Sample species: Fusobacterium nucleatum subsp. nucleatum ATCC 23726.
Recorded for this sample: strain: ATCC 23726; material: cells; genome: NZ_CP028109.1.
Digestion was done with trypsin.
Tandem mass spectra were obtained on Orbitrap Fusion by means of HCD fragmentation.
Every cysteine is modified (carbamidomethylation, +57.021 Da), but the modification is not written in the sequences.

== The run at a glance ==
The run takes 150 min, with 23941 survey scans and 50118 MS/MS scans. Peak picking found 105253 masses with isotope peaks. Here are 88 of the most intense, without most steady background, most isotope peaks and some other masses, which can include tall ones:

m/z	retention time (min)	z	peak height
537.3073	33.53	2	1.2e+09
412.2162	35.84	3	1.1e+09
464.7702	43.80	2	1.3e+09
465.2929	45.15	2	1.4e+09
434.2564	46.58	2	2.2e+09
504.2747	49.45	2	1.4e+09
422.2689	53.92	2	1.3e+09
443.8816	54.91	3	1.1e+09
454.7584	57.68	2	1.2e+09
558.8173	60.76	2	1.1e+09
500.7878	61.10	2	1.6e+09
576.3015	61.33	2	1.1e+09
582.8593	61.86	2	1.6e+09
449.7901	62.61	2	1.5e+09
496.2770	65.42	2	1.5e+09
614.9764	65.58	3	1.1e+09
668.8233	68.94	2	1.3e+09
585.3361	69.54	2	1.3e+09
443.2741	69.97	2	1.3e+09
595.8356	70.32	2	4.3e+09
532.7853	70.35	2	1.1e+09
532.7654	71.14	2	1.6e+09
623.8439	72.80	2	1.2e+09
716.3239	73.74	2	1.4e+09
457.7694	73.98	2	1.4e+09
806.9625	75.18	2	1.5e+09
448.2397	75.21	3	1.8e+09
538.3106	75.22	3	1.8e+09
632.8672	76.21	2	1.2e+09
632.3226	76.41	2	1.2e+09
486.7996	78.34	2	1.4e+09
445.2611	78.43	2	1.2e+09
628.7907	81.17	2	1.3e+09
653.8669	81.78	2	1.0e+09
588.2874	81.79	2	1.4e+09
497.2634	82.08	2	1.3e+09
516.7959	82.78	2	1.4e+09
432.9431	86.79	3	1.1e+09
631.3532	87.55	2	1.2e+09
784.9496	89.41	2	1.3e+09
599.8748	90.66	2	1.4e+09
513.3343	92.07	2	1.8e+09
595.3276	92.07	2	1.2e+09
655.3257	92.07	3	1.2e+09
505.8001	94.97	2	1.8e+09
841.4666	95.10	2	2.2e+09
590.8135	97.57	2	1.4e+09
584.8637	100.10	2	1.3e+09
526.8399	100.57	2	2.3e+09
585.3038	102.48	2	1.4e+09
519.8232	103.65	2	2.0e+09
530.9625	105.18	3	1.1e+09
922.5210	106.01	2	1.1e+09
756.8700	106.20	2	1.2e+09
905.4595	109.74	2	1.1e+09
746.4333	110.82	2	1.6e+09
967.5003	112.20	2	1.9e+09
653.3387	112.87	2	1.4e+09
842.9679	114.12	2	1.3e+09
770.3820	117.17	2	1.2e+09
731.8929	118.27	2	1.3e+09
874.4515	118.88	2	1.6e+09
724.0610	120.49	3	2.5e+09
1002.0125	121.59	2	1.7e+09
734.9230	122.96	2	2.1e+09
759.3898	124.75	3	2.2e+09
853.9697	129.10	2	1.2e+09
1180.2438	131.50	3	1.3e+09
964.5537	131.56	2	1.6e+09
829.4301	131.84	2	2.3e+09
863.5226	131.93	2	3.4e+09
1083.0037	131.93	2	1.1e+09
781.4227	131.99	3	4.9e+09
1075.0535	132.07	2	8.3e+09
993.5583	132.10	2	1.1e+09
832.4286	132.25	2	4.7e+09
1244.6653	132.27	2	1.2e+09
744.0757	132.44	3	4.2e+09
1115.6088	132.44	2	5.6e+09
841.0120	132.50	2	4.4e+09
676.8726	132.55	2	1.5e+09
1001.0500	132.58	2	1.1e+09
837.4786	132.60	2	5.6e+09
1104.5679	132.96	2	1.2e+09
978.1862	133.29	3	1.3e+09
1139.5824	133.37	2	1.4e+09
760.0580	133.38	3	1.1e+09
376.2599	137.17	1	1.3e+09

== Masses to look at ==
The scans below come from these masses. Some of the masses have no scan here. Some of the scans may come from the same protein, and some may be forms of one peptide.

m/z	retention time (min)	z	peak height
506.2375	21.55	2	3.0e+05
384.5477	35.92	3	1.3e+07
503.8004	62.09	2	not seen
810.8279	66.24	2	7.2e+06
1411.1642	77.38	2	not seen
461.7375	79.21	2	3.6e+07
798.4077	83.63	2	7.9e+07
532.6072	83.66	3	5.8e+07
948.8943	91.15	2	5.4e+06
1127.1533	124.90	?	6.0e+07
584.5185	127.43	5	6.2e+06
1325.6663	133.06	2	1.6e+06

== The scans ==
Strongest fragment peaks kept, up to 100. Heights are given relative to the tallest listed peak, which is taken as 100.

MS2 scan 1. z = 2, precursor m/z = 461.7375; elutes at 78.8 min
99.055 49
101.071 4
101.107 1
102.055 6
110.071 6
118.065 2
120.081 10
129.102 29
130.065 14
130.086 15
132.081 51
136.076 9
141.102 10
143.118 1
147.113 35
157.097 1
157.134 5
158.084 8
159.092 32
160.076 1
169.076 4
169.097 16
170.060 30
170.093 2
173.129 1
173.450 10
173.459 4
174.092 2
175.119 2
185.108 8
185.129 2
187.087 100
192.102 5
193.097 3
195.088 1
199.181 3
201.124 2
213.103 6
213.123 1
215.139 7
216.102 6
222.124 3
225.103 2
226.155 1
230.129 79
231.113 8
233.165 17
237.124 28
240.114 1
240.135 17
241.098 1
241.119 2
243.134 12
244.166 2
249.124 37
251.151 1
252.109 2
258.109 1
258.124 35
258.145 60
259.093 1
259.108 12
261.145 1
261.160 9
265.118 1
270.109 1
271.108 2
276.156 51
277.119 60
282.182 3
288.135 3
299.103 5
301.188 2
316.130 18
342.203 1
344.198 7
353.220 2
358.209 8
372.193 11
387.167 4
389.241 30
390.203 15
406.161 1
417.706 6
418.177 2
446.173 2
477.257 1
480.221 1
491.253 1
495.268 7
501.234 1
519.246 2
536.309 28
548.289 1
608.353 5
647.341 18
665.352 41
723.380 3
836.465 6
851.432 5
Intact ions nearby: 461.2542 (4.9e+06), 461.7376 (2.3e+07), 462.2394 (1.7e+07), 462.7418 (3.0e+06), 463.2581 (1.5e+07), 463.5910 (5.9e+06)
Best match: AWEFIEK 99%
Marked peaks:
* 230.129 = a2+
* 258.145 = y2-H2O+
* 276.156 = y2+
* 665.352 = y5+
* 258.124 = b2+
* 147.113 = y1+
* 159.092 = immonium W
* 389.241 = y3+
* 129.102 = y1-H2O+
* 536.309 = y4+
* 647.341 = y5-H2O+
* 390.203 = int(EFI)
* 130.086 = y1-NH3+
* 372.193 = int(EFI-H2O)
* 120.081 = immonium F
* 417.706 = y6-NH3++
* 102.055 = immonium E
* 851.432 = y6+
* 387.167 = b3+
* 519.246 = int(EFIE)
* 240.114 = b2-H2O+
* 101.107 = immonium K

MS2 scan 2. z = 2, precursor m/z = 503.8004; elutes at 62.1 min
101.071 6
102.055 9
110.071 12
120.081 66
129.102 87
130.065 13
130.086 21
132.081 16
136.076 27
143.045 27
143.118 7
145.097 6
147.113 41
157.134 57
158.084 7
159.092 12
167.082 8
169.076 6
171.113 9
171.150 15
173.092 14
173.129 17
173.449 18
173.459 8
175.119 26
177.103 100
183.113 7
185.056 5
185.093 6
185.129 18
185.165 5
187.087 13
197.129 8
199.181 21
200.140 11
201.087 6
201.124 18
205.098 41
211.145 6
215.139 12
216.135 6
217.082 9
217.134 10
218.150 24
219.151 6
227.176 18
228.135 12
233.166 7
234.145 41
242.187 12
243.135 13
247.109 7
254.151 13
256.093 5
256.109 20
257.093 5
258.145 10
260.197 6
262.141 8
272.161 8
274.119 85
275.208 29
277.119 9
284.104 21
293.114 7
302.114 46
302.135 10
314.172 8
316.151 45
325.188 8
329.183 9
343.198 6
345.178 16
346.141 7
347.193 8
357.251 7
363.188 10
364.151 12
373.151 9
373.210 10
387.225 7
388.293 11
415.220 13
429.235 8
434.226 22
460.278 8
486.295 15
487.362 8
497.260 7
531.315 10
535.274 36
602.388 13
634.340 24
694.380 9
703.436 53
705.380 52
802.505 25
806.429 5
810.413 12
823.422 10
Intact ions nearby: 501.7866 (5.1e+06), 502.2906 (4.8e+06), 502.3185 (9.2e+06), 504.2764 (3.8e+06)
Best match: GFVTDVIKK 99%
Marked peaks:
* 177.103 = a2+
* 129.102 = y1-H2O+
* 120.081 = immonium F
* 703.436 = y6+
* 316.151 = int(VTD)
* 147.113 = y1+
* 205.098 = b2+
* 275.208 = y2+
* 802.505 = y7+
* 130.086 = y1-NH3+
* 187.087 = b2-H2O+
* 415.220 = int(VTDV)
* 602.388 = y5+
* 388.293 = y3+
* 487.362 = y4+
* 429.235 = int(TDVI)

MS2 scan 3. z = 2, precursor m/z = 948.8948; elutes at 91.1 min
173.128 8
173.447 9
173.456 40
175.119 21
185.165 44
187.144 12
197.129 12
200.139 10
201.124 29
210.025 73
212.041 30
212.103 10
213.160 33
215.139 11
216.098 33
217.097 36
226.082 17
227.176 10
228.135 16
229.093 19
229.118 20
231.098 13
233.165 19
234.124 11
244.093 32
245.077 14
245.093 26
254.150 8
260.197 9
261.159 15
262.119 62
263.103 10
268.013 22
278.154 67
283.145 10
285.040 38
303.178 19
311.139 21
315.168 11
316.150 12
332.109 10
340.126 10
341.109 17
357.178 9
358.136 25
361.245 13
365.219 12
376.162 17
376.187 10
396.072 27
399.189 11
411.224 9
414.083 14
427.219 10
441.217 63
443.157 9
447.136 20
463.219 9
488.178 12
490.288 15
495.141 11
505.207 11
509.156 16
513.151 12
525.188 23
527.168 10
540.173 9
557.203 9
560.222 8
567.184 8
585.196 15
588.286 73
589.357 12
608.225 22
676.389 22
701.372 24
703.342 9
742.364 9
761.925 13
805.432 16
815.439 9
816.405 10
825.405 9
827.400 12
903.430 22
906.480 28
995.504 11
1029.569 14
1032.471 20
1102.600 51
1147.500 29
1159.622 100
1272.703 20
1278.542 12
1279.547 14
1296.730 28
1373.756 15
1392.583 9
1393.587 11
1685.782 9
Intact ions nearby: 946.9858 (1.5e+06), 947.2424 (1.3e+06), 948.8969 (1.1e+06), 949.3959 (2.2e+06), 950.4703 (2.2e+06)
Best match: FNNENMDESDIFYMK 99%
Marked peaks:
* 588.286 = y4+
* 278.154 = y2+
* 441.217 = y3+
* 262.119 = b2+
* 1147.500 = y9+
* 245.093 = b2-NH3+
* 358.136 = int(NNE)
* 701.372 = y5+
* 903.430 = y7+
* 1032.471 = y8+
* 447.136 = int(DESD)
* 376.162 = b3+
* 1279.547 = y10+ isotope
* 1278.542 = y10+
* 316.150 = int(SDI)
* 488.178 = b4-NH3+
* 1393.587 = y11+ isotope
* 505.207 = b4+
* 234.124 = a2+
* 332.109 = int(DES)
* 340.126 = int(NNE-H2O)
* 376.187 = int(DIF)
* 463.219 = int(SDIF)
* 1392.583 = y11+

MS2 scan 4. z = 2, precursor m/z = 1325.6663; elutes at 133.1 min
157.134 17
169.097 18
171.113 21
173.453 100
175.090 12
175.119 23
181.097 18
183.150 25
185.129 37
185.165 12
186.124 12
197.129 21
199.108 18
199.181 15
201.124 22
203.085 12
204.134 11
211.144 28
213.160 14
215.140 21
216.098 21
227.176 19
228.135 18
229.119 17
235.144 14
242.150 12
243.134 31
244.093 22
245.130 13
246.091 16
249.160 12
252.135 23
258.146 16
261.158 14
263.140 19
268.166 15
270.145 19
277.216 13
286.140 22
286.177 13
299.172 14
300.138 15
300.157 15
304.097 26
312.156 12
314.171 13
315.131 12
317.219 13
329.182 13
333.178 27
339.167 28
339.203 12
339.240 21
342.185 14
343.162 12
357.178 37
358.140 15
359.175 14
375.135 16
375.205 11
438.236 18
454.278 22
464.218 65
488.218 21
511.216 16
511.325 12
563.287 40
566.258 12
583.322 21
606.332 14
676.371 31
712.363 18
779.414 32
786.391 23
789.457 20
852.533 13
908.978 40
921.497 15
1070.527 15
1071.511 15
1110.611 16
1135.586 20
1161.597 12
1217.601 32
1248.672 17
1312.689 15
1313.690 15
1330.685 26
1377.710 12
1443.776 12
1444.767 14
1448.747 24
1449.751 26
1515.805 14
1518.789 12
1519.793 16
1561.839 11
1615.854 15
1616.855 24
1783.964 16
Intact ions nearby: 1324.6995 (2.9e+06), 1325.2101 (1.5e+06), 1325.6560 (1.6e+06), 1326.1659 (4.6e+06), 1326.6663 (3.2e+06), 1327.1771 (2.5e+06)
Best match: IAMGDPTASSSAIAELTNMLLVMGEK 90%
Marked peaks:
* 464.218 = y4+
* 563.287 = y5+
* 185.129 = b2+
* 676.371 = y6+
* 333.178 = y3+
* 1449.751 = y13+ isotope
* 1448.747 = y13+
* 1616.855 = y15-NH3+ isotope
* 488.218 = b5+
* 789.457 = y7+
* 1135.586 = y10+
* 157.134 = a2+
* 1248.672 = y11+
* 258.146 = y2-H2O+
* 1615.854 = y15-NH3+
* 1377.710 = y12+
* 1561.839 = y14+

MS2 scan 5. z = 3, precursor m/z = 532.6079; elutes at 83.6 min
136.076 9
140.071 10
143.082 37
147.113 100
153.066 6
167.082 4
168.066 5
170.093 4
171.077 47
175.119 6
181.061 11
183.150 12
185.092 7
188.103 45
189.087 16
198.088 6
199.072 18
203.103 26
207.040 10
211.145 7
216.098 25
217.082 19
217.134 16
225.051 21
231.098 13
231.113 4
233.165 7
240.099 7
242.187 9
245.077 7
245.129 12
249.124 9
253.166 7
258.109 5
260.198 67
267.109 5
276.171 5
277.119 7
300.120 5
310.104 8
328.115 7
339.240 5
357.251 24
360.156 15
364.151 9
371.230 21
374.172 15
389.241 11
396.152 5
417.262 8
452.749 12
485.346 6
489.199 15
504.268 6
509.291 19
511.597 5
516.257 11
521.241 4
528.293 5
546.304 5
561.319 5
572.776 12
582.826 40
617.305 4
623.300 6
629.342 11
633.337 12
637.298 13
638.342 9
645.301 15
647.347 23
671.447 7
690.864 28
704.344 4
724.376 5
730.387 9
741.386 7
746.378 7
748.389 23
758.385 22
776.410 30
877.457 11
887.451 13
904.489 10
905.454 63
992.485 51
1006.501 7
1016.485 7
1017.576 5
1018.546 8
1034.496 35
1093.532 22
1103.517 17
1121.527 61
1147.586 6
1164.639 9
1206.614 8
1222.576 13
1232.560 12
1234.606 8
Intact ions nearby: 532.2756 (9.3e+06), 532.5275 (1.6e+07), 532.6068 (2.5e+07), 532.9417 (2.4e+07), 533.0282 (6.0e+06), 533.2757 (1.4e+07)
Best match: NTSEFIRPFDEIK 99%
Marked peaks:
* 147.113 = y1+
* 260.198 = y2+
* 188.103 = a2+
* 582.826 = y9++
* 690.864 = y11++
* 216.098 = b2+
* 748.389 = y6+
* 647.347 = y10++
* 371.230 = y3-H2O+
* 509.291 = y8++
* 199.072 = b2-NH3+
* 360.156 = int(PFD)
* 489.199 = int(PFDE)
* 452.749 = y7++
* 389.241 = y3+
* 516.257 = int(RPFD)
* 904.489 = y7+
* 638.342 = y10-H2O++
* 1164.639 = y9+
* 364.151 = int(SEF)
* 242.187 = y2-H2O+
* 417.262 = int(FIR)
* 741.386 = y12++
* 198.088 = b2-H2O+
* 504.268 = y4+
* 1017.576 = y8+
* 546.304 = int(EFIR)

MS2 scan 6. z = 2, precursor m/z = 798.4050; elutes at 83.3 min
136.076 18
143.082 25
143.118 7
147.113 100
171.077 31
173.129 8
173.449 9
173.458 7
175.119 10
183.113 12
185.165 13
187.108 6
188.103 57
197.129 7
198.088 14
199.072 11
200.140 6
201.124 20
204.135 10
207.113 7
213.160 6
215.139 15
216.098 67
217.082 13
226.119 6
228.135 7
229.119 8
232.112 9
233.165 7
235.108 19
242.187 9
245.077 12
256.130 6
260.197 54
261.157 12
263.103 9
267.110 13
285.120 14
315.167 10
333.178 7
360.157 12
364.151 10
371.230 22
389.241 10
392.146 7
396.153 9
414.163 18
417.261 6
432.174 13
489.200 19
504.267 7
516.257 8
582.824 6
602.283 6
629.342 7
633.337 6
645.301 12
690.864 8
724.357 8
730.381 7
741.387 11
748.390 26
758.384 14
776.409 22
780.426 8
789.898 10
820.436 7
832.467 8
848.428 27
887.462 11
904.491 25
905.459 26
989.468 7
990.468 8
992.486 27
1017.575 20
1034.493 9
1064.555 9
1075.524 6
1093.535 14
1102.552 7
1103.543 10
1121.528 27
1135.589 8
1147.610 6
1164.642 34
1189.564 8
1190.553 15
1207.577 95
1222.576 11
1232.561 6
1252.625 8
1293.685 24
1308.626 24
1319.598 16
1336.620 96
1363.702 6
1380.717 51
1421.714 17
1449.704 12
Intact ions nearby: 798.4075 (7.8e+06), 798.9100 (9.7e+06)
The same neutral mass as scan 5, in a different charge state and at about the same time. Recurring here: scan 5's y4+, y6+, y7+, y8+, y9+, y9++, y11++ and y12++.
Best match: NTSEFIRPFDEIK 99%
Marked peaks:
* 147.113 = y1+
* 1336.620 = b11+
* 1207.577 = b10+
* 216.098 = b2+
* 188.103 = a2+
* 260.197 = y2+
* 1380.717 = y11+
* 1164.642 = y9+
* 848.428 = b7+
* 748.390 = y6+
* 904.491 = y7+
* 1308.626 = a11+
* 1293.685 = y10+
* 371.230 = y3-H2O+
* 1017.575 = y8+
* 235.108 = int(FD-CO)
* 489.200 = int(PFDE)
* 414.163 = b4-H2O+
* 1421.714 = a12+
* 1319.598 = b11-NH3+
* 1190.553 = b10-NH3+
* 198.088 = b2-H2O+
* 285.120 = b3-H2O+
* 432.174 = b4+
* 217.082 = int(SE)
* 360.157 = int(PFD)
* 1449.704 = b12+
* 245.077 = int(DE)
* 887.462 = y7-NH3+
* 741.387 = y12++
* 199.072 = b2-NH3+
* 389.241 = y3+
* 364.151 = int(SEF)
* 789.898 = precursor-NH3++
* 242.187 = y2-H2O+
* 263.103 = int(FD)
* 516.257 = int(RPFD)
* 1189.564 = b10-H2O+
* 690.864 = y11++
* 730.381 = y6-H2O+
* 504.267 = y4+
* 392.146 = int(FDE)
* 820.436 = a7+
* 1147.610 = y9-NH3+
* 1075.524 = b9-NH3+
* 582.824 = y9++
* 417.261 = int(FIR)
* 602.283 = int(PFDEI)
* 1363.702 = y11-NH3+

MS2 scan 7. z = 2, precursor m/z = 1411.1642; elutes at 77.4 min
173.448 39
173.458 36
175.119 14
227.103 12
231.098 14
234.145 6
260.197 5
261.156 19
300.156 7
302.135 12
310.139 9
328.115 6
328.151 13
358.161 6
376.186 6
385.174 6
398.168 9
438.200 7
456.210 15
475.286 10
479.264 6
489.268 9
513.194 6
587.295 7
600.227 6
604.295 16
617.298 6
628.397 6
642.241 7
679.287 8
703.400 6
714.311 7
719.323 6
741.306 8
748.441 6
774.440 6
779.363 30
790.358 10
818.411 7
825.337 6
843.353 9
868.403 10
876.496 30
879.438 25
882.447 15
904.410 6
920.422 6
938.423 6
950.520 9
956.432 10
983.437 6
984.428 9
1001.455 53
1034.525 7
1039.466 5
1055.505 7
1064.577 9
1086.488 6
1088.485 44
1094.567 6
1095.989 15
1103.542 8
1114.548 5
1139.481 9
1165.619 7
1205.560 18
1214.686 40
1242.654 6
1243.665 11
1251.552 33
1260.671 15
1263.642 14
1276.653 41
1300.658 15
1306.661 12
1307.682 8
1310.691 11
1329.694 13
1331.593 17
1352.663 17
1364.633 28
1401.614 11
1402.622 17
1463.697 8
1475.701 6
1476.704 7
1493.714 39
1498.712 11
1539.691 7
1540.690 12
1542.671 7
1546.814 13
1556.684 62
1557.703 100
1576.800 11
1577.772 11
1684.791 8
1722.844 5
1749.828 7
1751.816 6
Best match: TEATPETQGSNELVIYSPNADDEVNK 90%
Marked peaks:
* 1001.455 = y9+
* 1088.485 = y10+
* 1251.552 = y11+
* 1364.633 = y12+
* 261.156 = y2+
* 604.295 = y5+
* 456.210 = int(PETQ)
* 231.098 = b2+
* 328.151 = int(TPE)
* 302.135 = b3+
* 1576.800 = y14+
* 790.358 = y7+
* 310.139 = int(TPE-H2O)
* 398.168 = int(PNAD)
* 984.428 = b10-H2O+
* 489.268 = y4+
* 1463.697 = y13+
* 642.241 = int(PNADDE)
* 513.194 = int(PNADD)
* 385.174 = b4-H2O+
* 904.410 = y8+
* 719.323 = y6+
* 983.437 = y9-H2O+

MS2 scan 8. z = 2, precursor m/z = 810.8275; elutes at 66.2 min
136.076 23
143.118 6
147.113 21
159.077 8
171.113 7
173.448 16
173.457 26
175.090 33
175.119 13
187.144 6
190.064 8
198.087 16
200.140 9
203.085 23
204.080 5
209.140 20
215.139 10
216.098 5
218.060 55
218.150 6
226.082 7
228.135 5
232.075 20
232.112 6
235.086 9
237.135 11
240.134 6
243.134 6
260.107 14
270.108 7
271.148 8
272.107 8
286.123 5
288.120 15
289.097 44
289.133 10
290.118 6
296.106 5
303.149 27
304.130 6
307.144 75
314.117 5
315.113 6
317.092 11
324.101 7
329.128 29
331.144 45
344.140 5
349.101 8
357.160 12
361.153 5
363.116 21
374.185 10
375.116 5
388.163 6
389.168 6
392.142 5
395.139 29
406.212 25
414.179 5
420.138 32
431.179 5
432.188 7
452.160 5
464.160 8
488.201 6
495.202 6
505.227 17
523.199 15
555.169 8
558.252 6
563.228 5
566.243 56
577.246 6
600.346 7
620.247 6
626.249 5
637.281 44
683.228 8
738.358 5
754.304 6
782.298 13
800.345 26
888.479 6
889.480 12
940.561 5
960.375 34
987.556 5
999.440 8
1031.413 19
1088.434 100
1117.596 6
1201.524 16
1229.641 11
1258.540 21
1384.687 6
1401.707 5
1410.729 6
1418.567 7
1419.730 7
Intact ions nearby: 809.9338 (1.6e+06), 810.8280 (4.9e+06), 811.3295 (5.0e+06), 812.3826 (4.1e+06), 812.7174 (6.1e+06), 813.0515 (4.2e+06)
Best match: MACGIGACYACVCK 99%
Marked peaks:
* 1088.434 = y9+
* 307.144 = y2+
* 566.243 = y4+
* 218.060 = int(CG)
* 331.144 = int(CGI)
* 637.281 = y5+
* 289.097 = int(ACG)
* 960.375 = y7+
* 175.090 = a2+
* 420.138 = b4+
* 395.139 = int(ACY)
* 800.345 = y6+
* 406.212 = y3+
* 203.085 = b2+
* 136.076 = immonium Y
* 147.113 = y1+
* 363.116 = b3+
* 1258.540 = y11+
* 232.075 = int(AC)
* 1031.413 = y8+
* 1201.524 = y10+
* 260.107 = int(CV)
* 289.133 = y2-H2O+
* 555.169 = int(CYAC)
* 190.064 = int(CG-CO)
* 324.101 = int(CY)
* 171.113 = int(GI)
* 1418.567 = y12+
* 290.118 = y2-NH3+
* 388.163 = int(CGIG)
* 143.118 = int(GI-CO)
* 232.112 = int(CV-CO)
* 204.080 = int(AC-CO)
* 392.142 = a4+
* 296.106 = int(CY-CO)
* 452.160 = int(GACY)
* 228.135 = int(GIG)

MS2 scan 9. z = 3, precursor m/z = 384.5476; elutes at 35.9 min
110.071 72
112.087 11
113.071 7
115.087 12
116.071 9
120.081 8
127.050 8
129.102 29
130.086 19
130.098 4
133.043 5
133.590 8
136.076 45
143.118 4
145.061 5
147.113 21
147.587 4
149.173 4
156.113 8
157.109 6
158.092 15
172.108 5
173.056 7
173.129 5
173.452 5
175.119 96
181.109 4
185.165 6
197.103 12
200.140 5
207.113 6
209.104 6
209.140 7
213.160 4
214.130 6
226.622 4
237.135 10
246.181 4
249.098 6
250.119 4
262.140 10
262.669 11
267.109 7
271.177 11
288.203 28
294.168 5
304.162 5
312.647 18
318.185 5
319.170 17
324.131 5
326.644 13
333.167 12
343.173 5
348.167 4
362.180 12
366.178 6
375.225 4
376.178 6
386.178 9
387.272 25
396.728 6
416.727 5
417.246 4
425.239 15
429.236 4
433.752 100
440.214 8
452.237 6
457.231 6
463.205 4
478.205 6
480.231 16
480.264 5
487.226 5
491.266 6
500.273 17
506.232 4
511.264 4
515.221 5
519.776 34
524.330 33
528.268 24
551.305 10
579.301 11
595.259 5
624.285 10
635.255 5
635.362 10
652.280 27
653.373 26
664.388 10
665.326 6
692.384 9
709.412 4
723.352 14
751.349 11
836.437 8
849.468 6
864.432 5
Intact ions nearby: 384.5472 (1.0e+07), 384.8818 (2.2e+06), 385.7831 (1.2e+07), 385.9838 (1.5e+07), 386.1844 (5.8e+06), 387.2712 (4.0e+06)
Best match: IGDGREHVLR 99%
Marked peaks:
* 433.752 = y7++
* 175.119 = y1+
* 110.071 = immonium H
* 519.776 = y9++
* 524.330 = y4+
* 288.203 = y2+
* 653.373 = y5+
* 387.272 = y3+
* 480.231 = int(GREH)
* 425.239 = y7-NH3++
* 158.092 = y1-NH3+
* 112.087 = immonium R-NH3
* 271.177 = y2-NH3+
* 262.669 = y4++
* 635.362 = y5-H2O+
* 237.135 = int(HV)
* 386.178 = int(GDGR)
* 836.437 = a8+
* 267.109 = int(EH)
* 209.140 = int(HV-CO)
* 173.056 = int(GD)
* 396.728 = y6-NH3++
* 491.266 = y8++
* 157.109 = y1-H2O+
* 249.098 = int(EH-H2O)
* 185.165 = int(VL-CO)
* 366.178 = int(EHV)
* 214.130 = int(GR)
* 849.468 = y7-NH3+
* 318.185 = y5-H2O++
* 145.061 = int(GD-CO)
* 864.432 = b8+
* 343.173 = int(GRE)
* 348.167 = int(EHV-H2O)
* 511.264 = y9-NH3++
* 143.118 = a2+
* 213.160 = int(VL)

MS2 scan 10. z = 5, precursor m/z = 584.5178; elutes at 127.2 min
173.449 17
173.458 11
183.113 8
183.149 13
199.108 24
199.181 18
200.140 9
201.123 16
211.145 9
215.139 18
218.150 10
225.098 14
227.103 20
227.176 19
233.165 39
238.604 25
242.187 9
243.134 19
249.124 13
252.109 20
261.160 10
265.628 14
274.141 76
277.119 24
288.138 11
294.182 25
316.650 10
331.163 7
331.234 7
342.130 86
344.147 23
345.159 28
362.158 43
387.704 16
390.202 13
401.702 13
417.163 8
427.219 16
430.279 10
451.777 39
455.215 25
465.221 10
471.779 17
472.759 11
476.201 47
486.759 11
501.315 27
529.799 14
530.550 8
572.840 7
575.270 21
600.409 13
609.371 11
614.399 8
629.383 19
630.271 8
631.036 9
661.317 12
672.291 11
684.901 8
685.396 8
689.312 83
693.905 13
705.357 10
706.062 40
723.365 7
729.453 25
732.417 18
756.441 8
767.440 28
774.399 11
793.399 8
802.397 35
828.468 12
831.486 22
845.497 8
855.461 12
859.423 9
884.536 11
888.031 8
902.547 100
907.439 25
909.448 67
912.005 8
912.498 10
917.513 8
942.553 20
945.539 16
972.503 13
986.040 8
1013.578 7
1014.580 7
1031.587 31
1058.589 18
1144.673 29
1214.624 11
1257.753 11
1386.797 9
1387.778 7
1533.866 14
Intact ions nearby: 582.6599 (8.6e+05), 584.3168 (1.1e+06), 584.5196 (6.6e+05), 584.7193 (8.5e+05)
Best match: unknown
A peptide near this m/z would explain some peaks: SHHNVGGLPEDLKFELLEPLRELFK (5+, m/z 584.32): b2+ 225.098, y2+ 294.182, b3+ 362.158, b4+ 476.201, b5+ 575.270, b7+ 689.312, b8+ 802.397, y7+ 902.547, y8+ 1031.587, y9+ 1144.673, y10+ 1257.753, y11+ 1386.797, y12+ 1533.866

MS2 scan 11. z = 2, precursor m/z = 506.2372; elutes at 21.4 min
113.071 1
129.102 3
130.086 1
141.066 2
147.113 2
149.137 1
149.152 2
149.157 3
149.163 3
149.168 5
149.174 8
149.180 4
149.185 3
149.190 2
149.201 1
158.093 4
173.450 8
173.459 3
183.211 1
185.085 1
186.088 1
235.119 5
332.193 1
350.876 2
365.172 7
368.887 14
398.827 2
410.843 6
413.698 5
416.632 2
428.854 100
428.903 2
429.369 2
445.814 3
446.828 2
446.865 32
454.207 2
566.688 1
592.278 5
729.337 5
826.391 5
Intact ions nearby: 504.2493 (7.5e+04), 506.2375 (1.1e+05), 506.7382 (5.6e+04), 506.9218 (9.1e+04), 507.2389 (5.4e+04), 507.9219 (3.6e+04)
Best match: NAPHMENAK 90%
Marked peaks:
* 365.172 = y6++
* 592.278 = y5+
* 413.698 = y7++
* 729.337 = y6+
* 826.391 = y7+
* 158.093 = a2+
* 129.102 = y1-H2O+
* 147.113 = y1+
* 332.193 = y3+
* 130.086 = y1-NH3+
* 186.088 = b2+

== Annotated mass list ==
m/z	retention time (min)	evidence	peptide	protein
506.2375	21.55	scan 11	NAPHMENAK	ABC transporter, solute-binding protein (D5RBX4)
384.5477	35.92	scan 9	IGDGREHVLR	pyrK
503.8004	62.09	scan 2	GFVTDVIKK	pyrK
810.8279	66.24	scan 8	MACGIGACYACVCK	pyrK
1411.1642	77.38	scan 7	TEATPETQGSNELVIYSPNADDEVNK	ABC transporter, solute-binding protein (D5RBX4)
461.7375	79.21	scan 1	AWEFIEK	ABC transporter, solute-binding protein (D5RBX4)
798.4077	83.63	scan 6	NTSEFIRPFDEIK	ABC transporter, solute-binding protein (D5RBX4)
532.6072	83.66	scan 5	NTSEFIRPFDEIK	ABC transporter, solute-binding protein (D5RBX4)
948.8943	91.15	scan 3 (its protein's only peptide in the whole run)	FNNENMDESDIFYMK	Uncharacterized protein (D5REQ3) (rests on one peptide)
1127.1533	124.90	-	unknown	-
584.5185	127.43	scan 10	unknown	-
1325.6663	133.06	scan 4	IAMGDPTASSSAIAELTNMLLVMGEK	ABC transporter, solute-binding protein (D5RBX4)

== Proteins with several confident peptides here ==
- Scans 1, 4, 5, 6, 7 and 11: 5 peptides of ABC transporter, solute-binding protein (HMPREF0397_0709, D5RBX4). These scans cover residues 28-53, 173-198, 204-210, 277-285 and 314-326 of its 352 residues.
- Scans 2, 8 and 9: 3 peptides of Dihydroorotate dehydrogenase B (NAD(+)), electron transfer subunit (pyrK, P58884). These scans cover residues 42-51, 173-181 and 221-234 of its 259 residues.